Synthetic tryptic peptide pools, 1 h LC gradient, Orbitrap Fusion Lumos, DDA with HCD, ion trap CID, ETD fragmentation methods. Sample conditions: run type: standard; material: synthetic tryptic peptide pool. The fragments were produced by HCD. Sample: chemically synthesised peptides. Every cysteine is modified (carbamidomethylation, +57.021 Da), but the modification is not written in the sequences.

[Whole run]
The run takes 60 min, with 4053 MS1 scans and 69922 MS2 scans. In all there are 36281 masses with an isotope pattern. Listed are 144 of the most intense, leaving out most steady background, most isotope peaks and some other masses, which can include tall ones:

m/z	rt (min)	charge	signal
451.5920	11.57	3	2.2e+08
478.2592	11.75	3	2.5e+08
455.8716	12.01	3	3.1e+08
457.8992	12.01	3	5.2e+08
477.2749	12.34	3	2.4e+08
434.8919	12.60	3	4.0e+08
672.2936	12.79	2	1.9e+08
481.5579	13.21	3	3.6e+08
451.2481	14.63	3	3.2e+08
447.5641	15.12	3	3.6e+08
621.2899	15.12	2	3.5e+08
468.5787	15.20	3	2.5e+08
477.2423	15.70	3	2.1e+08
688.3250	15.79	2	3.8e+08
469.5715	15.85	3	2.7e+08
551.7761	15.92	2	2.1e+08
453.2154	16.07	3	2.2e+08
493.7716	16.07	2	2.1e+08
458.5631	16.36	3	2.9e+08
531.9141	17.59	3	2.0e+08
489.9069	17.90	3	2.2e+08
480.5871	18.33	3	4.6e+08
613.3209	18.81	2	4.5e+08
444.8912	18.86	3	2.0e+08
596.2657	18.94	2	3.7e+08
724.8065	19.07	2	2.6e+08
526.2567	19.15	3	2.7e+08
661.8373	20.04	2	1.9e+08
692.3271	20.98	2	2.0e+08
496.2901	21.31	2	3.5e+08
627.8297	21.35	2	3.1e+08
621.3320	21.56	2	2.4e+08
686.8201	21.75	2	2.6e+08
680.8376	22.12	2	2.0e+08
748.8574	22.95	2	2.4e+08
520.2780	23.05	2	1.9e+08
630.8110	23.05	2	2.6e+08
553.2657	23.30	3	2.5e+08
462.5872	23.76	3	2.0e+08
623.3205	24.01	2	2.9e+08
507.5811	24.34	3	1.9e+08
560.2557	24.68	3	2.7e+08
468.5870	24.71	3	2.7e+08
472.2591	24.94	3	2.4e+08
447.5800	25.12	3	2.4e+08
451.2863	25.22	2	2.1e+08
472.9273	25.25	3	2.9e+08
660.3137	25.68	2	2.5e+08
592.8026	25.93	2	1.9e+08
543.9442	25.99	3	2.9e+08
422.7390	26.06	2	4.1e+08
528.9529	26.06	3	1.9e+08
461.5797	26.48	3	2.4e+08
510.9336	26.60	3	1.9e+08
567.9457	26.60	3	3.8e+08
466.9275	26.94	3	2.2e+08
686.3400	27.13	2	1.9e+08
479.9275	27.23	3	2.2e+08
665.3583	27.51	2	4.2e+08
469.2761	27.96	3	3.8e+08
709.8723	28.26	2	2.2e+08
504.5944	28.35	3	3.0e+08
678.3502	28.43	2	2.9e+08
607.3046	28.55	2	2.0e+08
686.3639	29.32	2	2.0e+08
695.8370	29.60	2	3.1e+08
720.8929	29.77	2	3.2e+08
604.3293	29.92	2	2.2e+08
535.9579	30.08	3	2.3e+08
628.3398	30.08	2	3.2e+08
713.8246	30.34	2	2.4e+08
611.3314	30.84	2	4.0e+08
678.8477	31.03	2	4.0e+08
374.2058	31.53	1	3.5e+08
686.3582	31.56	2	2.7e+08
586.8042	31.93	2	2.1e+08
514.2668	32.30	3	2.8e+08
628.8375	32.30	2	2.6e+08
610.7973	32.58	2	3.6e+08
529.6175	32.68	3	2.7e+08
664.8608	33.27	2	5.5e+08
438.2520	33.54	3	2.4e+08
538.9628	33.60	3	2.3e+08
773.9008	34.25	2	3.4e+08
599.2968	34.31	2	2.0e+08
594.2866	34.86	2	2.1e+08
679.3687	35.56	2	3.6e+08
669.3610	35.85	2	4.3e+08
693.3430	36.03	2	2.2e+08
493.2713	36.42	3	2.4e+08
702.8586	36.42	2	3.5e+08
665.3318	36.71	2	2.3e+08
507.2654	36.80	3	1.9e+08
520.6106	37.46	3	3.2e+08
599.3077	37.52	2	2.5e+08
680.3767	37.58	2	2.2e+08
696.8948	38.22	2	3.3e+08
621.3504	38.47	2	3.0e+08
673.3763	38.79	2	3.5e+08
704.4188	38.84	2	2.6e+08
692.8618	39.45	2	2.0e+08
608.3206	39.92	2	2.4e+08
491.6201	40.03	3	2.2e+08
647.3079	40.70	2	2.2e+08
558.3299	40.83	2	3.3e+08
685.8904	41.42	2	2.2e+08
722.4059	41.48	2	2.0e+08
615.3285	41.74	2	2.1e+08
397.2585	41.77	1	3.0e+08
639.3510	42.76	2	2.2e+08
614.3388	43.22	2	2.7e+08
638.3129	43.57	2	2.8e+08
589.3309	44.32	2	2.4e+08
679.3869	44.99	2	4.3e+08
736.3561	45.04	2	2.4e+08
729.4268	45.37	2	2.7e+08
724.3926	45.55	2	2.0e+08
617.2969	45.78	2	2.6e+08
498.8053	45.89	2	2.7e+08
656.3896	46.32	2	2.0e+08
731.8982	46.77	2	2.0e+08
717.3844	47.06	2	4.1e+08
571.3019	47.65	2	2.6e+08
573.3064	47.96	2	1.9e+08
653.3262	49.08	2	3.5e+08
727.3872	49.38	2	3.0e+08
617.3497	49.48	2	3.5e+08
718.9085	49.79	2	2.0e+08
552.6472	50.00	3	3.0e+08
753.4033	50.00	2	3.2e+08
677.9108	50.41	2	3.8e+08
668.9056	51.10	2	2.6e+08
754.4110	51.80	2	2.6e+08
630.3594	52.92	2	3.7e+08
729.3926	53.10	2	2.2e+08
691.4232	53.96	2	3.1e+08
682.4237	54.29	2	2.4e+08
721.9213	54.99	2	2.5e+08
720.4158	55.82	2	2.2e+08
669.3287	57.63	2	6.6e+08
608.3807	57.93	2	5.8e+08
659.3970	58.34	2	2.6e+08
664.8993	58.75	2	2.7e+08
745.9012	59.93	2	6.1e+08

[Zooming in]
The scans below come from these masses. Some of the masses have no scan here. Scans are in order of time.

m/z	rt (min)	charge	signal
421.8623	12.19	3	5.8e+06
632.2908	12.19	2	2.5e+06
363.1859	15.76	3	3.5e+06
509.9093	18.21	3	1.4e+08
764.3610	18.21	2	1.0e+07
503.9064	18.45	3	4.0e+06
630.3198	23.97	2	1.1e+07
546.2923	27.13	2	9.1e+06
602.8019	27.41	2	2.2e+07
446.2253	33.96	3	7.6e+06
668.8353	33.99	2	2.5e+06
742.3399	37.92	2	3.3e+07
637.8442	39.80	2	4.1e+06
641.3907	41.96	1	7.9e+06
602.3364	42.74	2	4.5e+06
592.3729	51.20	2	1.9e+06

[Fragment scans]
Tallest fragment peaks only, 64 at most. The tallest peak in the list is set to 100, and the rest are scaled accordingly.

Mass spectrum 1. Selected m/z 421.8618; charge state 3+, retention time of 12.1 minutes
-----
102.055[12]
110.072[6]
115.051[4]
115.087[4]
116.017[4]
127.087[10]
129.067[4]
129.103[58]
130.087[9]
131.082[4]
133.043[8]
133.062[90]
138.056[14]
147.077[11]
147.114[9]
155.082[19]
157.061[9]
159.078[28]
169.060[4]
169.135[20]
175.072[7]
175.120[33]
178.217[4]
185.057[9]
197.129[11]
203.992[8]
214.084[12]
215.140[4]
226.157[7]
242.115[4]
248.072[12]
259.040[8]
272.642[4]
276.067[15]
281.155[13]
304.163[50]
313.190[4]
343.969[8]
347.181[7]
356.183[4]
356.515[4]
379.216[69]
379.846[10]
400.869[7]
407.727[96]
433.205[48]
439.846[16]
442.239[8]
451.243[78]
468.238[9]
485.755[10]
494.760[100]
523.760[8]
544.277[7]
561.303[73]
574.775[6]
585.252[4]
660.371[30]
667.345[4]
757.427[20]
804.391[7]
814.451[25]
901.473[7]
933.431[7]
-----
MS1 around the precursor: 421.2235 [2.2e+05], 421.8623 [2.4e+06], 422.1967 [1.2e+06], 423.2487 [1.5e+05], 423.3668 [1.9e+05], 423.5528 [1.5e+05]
Identified fragments: imm. E 102.055 | internal GP-CO 127.087 | imm. C(cam) 133.043 | internal SS-CO 147.077 | internal GP 155.082 | internal SS-H2O 157.061 | internal PV-CO 169.135 | internal SS 175.072 | y1 175.120 | internal PV 197.129 | internal SGP 242.115 | a2 248.072 | y4-NH3++ 272.642 | b2 276.067 | y4++ 281.155 | y2 304.163 | y6++ 379.216 | y7++ 407.727 | y3 433.205 | y8-H2O++ 442.239 | y8++ 451.243 | y9-H2O++ 485.755 | y9++ 494.760 | y4-NH3 544.277 | y4 561.303 | y10++ 574.775 | y5 660.371 | y6 757.427 | y7 814.451 | y8 901.473
Sequence: DCSSGPVKEER (high, 99%)

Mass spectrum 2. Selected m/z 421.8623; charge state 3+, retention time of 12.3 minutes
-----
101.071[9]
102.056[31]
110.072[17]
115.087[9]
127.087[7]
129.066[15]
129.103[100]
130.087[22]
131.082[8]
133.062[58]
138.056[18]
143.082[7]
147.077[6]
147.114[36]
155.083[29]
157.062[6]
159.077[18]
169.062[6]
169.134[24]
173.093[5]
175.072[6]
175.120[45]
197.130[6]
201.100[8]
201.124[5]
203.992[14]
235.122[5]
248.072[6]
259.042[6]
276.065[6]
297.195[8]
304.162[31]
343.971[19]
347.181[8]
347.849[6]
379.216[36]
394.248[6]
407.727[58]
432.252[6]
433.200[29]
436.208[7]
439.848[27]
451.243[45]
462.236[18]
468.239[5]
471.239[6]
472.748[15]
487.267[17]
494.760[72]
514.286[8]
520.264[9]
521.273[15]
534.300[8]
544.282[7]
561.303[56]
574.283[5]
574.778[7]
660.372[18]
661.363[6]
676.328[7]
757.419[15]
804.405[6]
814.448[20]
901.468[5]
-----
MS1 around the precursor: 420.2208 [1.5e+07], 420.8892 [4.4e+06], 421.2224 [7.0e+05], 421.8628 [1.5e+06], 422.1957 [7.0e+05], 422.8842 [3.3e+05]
Same precursor as scan 1 and at about the same time. Shared peaks include that scan's y6, y6++, y7, y7++, y8, y8++, y9++ and y10++.
Identified fragments: imm. E 102.056 | y1 175.120 | a2 248.072 | b2 276.065 | y2 304.162 | y6++ 379.216 | y7++ 407.727 | y8++ 451.243 | y9++ 494.760 | y4-NH3 544.282 | y4 561.303 | y10++ 574.778 | y5 660.372 | y6 757.419 | y7 814.448 | y8 901.468
Sequence: DCSSGPVKEER (high, 99%)

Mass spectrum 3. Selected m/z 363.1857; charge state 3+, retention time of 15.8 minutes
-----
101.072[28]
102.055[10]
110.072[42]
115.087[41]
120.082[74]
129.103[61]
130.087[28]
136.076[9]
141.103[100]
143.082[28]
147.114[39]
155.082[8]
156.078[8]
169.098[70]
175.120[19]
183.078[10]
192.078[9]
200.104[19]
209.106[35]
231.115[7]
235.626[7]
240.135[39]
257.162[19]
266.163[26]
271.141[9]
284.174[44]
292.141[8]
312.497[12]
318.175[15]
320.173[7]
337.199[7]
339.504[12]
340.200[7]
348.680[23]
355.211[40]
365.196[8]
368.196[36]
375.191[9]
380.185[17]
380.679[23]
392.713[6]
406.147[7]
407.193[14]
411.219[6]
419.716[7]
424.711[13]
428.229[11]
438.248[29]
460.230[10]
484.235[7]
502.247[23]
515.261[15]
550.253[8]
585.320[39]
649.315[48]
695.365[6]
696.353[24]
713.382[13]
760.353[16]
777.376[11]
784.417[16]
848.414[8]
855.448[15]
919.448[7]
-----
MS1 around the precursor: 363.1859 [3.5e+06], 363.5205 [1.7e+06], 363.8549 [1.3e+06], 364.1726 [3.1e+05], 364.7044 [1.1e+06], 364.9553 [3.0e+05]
Identified fragments: imm. Q 101.072 | imm. H 110.072 | internal AA-CO 115.087 | imm. F 120.082 | y1-H2O 129.103 | y1-NH3 130.087 | a2 141.103 | internal AA 143.082 | y1 147.114 | b2 169.098 | internal AQ 200.104 | internal AH 209.106 | b3 240.135 | y2-H2O 266.163 | internal AAQ 271.141 | y2 284.174 | y3-H2O 337.199 | y9+++ 339.504 | y3 355.211 | internal PAAQ 368.196 | y6-NH3++ 380.679 | y7-CH4SO++ 392.713 | y7++ 424.711 | y8-CH4SO++ 428.229 | y4-CH4SO 438.248 | y8++ 460.230 | y4-H2O 484.235 | y4 502.247 | internal PAAQF 515.261 | y5-CH4SO 585.320 | y5 649.315 | y6-CH4SO 713.382 | y6-NH3 760.353 | y6 777.376 | y7-CH4SO 784.417 | y7 848.414 | y8-CH4SO 855.448 | y8 919.448
Sequence: APAAQFM[Oxidation]AHK (high, 99%)

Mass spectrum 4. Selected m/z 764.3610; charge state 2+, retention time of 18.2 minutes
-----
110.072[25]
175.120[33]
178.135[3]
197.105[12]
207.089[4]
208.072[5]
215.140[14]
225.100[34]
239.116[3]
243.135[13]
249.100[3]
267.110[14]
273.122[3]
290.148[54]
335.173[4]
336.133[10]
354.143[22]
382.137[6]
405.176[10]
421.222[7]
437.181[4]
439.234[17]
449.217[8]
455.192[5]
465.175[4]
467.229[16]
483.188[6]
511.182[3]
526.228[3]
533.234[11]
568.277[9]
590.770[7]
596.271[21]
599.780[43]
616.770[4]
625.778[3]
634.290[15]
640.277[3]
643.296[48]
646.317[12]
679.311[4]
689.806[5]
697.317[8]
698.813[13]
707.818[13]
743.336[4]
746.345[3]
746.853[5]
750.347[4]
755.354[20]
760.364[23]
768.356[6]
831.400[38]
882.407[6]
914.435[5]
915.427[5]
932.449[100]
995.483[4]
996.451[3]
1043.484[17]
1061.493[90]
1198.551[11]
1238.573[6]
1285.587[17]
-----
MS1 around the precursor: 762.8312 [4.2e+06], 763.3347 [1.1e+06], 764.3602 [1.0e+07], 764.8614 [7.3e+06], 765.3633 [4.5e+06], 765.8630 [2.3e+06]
Identified fragments: imm. H 110.072 | y1 175.120 | internal SH-CO 197.105 | internal SH-H2O 207.089 | a2 215.140 | internal SH 225.100 | internal HE-CO 239.116 | b2 243.135 | internal HE-H2O 249.100 | internal HE 267.110 | y2-NH3 273.122 | y2 290.148 | internal ESH-H2O 336.133 | internal ESH 354.143 | y3 405.176 | a4 439.234 | b4-H2O 449.217 | internal SHET 455.192 | b4 467.229 | internal ESHE 483.188 | y4 533.234 | a5 568.277 | y10-H2O++ 590.770 | b5 596.271 | y10++ 599.780 | y11-H2O++ 634.290 | y11++ 643.296 | y5 646.317 | b6-H2O 679.311 | b6 697.317 | y12-H2O++ 698.813 | y12++ 707.818 | y6-NH3 743.336 | b7-H2O 750.347 | precursor-H2O++ 755.354 | y6 760.364 | b7 768.356 | y7 831.400 | b8 882.407 | y8-H2O 914.435 | y8-NH3 915.427 | y8 932.449 | b9 995.483 | y9-H2O 1043.484 | y9 1061.493 | y10 1198.551 | b11 1238.573 | y11 1285.587
Sequence: IESHETANLQDDR (high, 99%)

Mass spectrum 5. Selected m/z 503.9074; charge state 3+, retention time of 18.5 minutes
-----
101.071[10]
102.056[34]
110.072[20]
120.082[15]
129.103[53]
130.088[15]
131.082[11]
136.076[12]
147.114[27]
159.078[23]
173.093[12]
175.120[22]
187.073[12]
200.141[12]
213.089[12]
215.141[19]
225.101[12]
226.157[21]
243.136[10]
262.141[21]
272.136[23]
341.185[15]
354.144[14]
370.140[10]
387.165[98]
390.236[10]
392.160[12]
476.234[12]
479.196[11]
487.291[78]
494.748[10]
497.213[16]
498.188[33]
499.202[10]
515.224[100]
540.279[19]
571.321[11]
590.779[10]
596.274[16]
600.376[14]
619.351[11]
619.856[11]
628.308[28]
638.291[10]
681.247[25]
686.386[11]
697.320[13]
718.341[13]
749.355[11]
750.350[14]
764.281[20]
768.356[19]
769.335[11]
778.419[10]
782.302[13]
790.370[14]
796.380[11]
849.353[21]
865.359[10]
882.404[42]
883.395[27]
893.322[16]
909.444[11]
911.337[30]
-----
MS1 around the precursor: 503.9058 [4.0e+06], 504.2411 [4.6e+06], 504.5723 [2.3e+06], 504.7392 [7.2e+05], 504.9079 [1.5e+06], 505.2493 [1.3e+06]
Compared with scan 4, this peptide measures about 18.01 Da lighter. The peaks in common include that scan's b2, b5, b6, b7, b8 and y1. Moved by the same mass, divided by the ion's charge: that scan's y2 to 272.136, y3 to 387.165, y4 to 515.224, y5 to 628.308, y10++ to 590.779.
Identified fragments: imm. Q 101.071 | imm. E 102.056 | imm. H 110.072 | y1 175.120 | a2 215.141 | b2 243.136 | y2 272.136 | internal ESH 354.144 | y3-NH3 370.140 | y3 387.165 | y4-H2O 497.213 | y4 515.224 | y10++ 590.779 | b5 596.274 | y5 628.308 | b6 697.320 | b7-H2O 750.350 | b7 768.356 | b8 882.404 | b8 isotope 883.395
Sequence: IESHETANLQDD[Dehydrated]R (fairly high, 85%)

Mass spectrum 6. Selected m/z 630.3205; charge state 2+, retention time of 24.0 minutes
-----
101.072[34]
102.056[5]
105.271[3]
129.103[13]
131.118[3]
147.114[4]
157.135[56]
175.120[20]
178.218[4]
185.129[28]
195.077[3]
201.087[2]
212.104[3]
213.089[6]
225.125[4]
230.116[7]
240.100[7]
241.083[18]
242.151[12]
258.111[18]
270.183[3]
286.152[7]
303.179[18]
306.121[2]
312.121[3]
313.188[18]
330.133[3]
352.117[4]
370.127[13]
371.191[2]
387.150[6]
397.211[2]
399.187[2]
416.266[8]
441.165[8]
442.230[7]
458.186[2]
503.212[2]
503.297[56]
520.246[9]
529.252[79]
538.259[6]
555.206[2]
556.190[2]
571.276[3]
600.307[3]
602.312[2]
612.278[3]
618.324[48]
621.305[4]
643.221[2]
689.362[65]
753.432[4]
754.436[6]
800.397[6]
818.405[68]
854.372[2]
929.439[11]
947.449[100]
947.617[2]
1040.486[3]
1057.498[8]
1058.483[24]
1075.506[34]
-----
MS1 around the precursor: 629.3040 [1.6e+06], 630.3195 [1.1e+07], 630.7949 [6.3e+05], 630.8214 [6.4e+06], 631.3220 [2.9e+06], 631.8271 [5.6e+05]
Identified fragments: imm. Q 101.072 | imm. E 102.056 | a2 157.135 | y1 175.120 | b2 185.129 | internal EA 201.087 | internal QE-CO 230.116 | internal QE-H2O 240.100 | internal LQ 242.151 | internal QE 258.111 | y2-NH3 286.152 | y2 303.179 | internal EEA-H2O 312.121 | b3 313.188 | internal EEA 330.133 | internal LQE 371.191 | internal QEE 387.150 | y3 416.266 | b4 442.230 | internal QEEA 458.186 | y4 503.297 | y9-H2O++ 529.252 | y9++ 538.259 | b5 571.276 | y5 618.324 | y6 689.362 | y7-H2O 800.397 | y7 818.405 | y8-H2O 929.439 | y8 947.449 | y9-H2O 1057.498 | y9-NH3 1058.483 | y9 1075.506
Sequence: ALQEEADSIQR (high, 99%)

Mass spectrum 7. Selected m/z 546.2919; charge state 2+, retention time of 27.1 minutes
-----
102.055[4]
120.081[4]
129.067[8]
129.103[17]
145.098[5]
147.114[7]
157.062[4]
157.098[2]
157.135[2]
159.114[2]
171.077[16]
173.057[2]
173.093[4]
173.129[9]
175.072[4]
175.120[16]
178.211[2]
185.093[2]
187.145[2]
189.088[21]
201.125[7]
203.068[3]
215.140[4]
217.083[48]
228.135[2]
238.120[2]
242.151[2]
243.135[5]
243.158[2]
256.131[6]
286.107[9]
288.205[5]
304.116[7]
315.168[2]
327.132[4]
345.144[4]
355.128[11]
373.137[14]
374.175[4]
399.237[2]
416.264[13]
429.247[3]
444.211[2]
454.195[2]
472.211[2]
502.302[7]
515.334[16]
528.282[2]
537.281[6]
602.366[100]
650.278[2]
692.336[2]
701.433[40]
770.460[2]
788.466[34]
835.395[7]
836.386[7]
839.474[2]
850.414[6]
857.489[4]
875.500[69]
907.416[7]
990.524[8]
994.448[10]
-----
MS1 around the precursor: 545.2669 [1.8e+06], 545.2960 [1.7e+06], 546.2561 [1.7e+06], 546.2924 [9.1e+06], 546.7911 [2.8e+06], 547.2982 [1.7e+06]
Identified fragments: internal SS-H2O 157.062 | internal SS 175.072 | y1 175.120 | a2 189.088 | internal DS 203.068 | b2 217.083 | internal VQ 228.135 | internal QL 242.151 | b3-H2O 286.107 | y2 288.205 | b3 304.116 | internal SVQ 315.168 | b4-H2O 373.137 | y3-NH3 399.237 | y3 416.264 | y8-H2O++ 429.247 | b5-H2O 472.211 | y4 515.334 | precursor-H2O++ 537.281 | y5 602.366 | y6 701.433 | y7-H2O 770.460 | y7 788.466 | y8-H2O 857.489 | y8 875.500 | y9 990.524
Sequence: TDSSVSVQLR (high, 99%)

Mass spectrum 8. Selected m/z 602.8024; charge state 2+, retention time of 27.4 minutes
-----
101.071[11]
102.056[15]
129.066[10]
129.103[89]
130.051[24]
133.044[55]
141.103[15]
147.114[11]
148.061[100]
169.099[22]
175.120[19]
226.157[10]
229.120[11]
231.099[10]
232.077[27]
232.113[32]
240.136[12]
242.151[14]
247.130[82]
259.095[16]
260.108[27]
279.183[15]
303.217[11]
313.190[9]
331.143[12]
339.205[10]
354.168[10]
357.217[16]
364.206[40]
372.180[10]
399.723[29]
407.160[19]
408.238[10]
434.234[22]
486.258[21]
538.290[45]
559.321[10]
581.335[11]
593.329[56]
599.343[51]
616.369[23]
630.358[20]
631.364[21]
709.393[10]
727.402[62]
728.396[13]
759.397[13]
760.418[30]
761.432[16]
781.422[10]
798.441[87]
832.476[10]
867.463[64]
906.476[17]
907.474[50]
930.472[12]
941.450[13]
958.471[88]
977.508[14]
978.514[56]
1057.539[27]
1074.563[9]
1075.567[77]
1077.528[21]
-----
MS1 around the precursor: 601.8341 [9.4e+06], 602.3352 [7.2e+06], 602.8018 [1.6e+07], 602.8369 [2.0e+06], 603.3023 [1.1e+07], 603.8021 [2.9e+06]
Identified fragments: imm. Q 101.071 | imm. E 102.056 | y1-H2O 130.051 | imm. C(cam) 133.044 | y1 148.061 | y2-H2O 229.120 | y2 247.130 | internal LQA 313.190 | internal ACV 331.143 | b3-H2O 339.205 | internal EEL-H2O 354.168 | b3 357.217 | b6++ 364.206 | internal EEL 372.180 | b7++ 399.723 | y3 407.160 | b4 486.258 | b5-H2O 581.335 | b5 599.343 | b6-H2O 709.393 | b6 727.402 | b6 isotope 728.396 | b7 798.441 | a8 930.472 | b8-NH3 941.450 | b8 958.471 | b9 1057.539
Sequence: KVEELQACVE (high, 99%)

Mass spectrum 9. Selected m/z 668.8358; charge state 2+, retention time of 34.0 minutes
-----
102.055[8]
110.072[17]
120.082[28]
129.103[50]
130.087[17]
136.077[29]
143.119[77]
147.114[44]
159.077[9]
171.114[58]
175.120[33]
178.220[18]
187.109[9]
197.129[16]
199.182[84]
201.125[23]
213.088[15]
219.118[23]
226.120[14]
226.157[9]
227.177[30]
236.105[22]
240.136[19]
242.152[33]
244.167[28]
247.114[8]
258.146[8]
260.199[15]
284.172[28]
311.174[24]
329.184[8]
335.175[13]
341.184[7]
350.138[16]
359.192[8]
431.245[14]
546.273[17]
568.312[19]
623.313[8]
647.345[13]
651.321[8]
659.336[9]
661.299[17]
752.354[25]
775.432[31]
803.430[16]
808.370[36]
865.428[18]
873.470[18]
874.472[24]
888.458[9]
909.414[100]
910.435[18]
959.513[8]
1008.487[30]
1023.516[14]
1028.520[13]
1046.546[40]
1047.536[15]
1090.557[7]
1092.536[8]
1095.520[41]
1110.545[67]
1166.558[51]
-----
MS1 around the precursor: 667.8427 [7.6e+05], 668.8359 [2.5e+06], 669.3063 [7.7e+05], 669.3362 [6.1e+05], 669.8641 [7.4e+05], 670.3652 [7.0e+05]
Identified fragments: imm. H 110.072 | imm. F 120.082 | y1-H2O 129.103 | y1-NH3 130.087 | a2 143.119 | y1 147.114 | internal AS 159.077 | b2 171.114 | internal SV 187.109 | internal VT 201.125 | internal VAS-H2O 240.136 | b3 242.152 | internal VAS 258.146 | y2 284.172 | b4-H2O 311.174 | b4 329.184 | internal ASVT 359.192 | y3 431.245 | y4 546.273 | y5 661.299 | y6 808.370 | y7 909.414 | y8 1008.487 | y9 1095.520 | y10 1166.558
Sequence: AVASVTFDDFHK (high, 99%)

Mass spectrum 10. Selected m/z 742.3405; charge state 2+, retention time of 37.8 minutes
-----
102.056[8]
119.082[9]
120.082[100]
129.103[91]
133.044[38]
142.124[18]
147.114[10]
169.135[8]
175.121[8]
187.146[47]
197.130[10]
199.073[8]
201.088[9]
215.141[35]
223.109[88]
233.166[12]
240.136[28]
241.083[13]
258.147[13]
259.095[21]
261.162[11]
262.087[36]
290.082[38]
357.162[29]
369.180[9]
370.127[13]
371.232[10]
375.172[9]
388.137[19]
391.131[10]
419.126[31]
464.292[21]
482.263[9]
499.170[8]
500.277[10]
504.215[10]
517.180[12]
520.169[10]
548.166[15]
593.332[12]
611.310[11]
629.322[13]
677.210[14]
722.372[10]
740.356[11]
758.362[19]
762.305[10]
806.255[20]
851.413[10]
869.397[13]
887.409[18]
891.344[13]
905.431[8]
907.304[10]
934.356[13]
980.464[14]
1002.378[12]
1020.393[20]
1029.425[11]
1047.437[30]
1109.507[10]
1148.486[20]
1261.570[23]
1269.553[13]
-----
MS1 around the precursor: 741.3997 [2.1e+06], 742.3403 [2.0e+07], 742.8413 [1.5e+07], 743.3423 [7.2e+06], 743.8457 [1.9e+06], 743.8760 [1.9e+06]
Identified fragments: imm. E 102.056 | imm. F 120.082 | imm. C(cam) 133.044 | a2 187.146 | b2-H2O 197.130 | b2 215.141 | y2 223.109 | internal IF-CO 233.166 | internal EK-H2O 240.136 | internal EE-H2O 241.083 | internal EK 258.147 | internal EE 259.095 | internal IF 261.162 | internal TC 262.087 | internal CE 290.082 | b3-H2O 357.162 | internal EEE-H2O 370.127 | internal EKI 371.232 | b3 375.172 | internal EEE 388.137 | internal TCE 391.131 | internal CEE 419.126 | y4 464.292 | internal EEKI 500.277 | b4 504.215 | internal EEEE 517.180 | internal TCEE 520.169 | internal CEEE 548.166 | y5 593.332 | y6 722.372 | b6 762.305 | y7 851.413 | b7 891.344 | y8 980.464 | b8-H2O 1002.378 | b8 1020.393 | y9 1109.507 | b9 1148.486 | b10 1261.570
Sequence: LTCEEEEEKIFG (high, 99%)

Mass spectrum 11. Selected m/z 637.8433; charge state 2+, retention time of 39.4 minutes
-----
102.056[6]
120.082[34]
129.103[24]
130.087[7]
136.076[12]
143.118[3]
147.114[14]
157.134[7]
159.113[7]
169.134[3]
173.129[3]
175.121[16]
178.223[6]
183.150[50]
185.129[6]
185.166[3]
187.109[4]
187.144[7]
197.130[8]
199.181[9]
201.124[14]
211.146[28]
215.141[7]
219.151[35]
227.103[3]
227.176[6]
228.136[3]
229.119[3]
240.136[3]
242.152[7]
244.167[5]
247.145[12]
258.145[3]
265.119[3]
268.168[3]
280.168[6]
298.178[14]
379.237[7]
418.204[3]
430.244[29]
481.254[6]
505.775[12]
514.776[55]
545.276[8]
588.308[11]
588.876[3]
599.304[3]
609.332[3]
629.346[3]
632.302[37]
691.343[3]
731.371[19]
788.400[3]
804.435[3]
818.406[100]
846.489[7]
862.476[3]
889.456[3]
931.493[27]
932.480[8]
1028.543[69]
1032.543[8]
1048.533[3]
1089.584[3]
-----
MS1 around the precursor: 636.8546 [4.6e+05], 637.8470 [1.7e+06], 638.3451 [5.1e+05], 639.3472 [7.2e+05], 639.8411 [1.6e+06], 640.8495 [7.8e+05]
Identified fragments: imm. F 120.082 | internal SV-CO 159.113 | internal LS-CO 173.129 | y1 175.121 | internal PL-CO 183.150 | internal SV 187.109 | internal LS 201.124 | internal PL 211.146 | a2 219.151 | b2 247.145 | internal PLS-H2O 280.168 | internal PLS 298.178 | y4 430.244 | y10-H2O++ 505.775 | y10++ 514.776 | y5 545.276 | y11++ 588.308 | internal PLSVSD 599.304 | y6 632.302 | y7 731.371 | y8 818.406 | y9 931.493 | b9 932.480 | y10 1028.543
Sequence: VFPLSVSDSPAR (high, 99%)

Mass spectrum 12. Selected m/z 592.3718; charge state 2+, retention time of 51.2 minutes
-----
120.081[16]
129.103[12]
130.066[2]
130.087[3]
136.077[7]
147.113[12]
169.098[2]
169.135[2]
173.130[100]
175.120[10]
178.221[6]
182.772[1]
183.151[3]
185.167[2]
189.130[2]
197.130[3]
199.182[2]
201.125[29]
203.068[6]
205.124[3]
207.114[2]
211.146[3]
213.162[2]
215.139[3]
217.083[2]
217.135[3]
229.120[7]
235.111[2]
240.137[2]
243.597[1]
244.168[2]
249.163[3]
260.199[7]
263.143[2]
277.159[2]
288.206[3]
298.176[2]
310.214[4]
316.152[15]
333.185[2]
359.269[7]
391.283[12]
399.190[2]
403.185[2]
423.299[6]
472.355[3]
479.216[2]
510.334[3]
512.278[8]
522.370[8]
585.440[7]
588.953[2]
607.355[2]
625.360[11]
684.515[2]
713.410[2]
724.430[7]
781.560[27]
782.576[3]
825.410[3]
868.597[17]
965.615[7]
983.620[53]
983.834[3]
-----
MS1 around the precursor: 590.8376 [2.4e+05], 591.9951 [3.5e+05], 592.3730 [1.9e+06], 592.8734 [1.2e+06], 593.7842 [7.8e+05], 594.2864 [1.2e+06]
Identified fragments: y1-H2O 129.103 | y1-NH3 130.087 | y1 147.113 | internal PV-CO 169.135 | a2 173.130 | internal VL-CO 185.167 | internal PV 197.130 | b2 201.125 | internal DS 203.068 | internal VL 213.162 | internal LD 229.120 | y2 260.199 | internal PVL 310.214 | b3 316.152 | y3 359.269 | y7++ 391.283 | internal DSPV 399.190 | b4 403.185 | internal PVLL 423.299 | y4 472.355 | internal PVLLV 522.370 | y5 585.440 | y6 684.515 | y7 781.560 | y7 isotope 782.576 | y8 868.597 | y9-H2O 965.615 | y9 983.620
Sequence: SLDSPVLLVIK (high, 99%)

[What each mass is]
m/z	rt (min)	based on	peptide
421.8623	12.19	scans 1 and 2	DCSSGPVKEER
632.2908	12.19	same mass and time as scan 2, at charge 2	DCSSGPVKEER
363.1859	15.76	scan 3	APAAQFM[Oxidation]AHK
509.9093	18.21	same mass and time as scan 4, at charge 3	IESHETANLQDDR
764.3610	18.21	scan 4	IESHETANLQDDR
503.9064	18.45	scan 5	IESHETANLQDD[Dehydrated]R
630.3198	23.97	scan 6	ALQEEADSIQR
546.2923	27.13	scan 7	TDSSVSVQLR
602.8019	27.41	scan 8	KVEELQACVE
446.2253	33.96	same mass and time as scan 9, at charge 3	AVASVTFDDFHK
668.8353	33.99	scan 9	AVASVTFDDFHK
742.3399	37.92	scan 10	LTCEEEEEKIFG
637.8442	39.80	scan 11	VFPLSVSDSPAR
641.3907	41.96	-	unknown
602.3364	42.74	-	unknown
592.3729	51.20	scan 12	SLDSPVLLVIK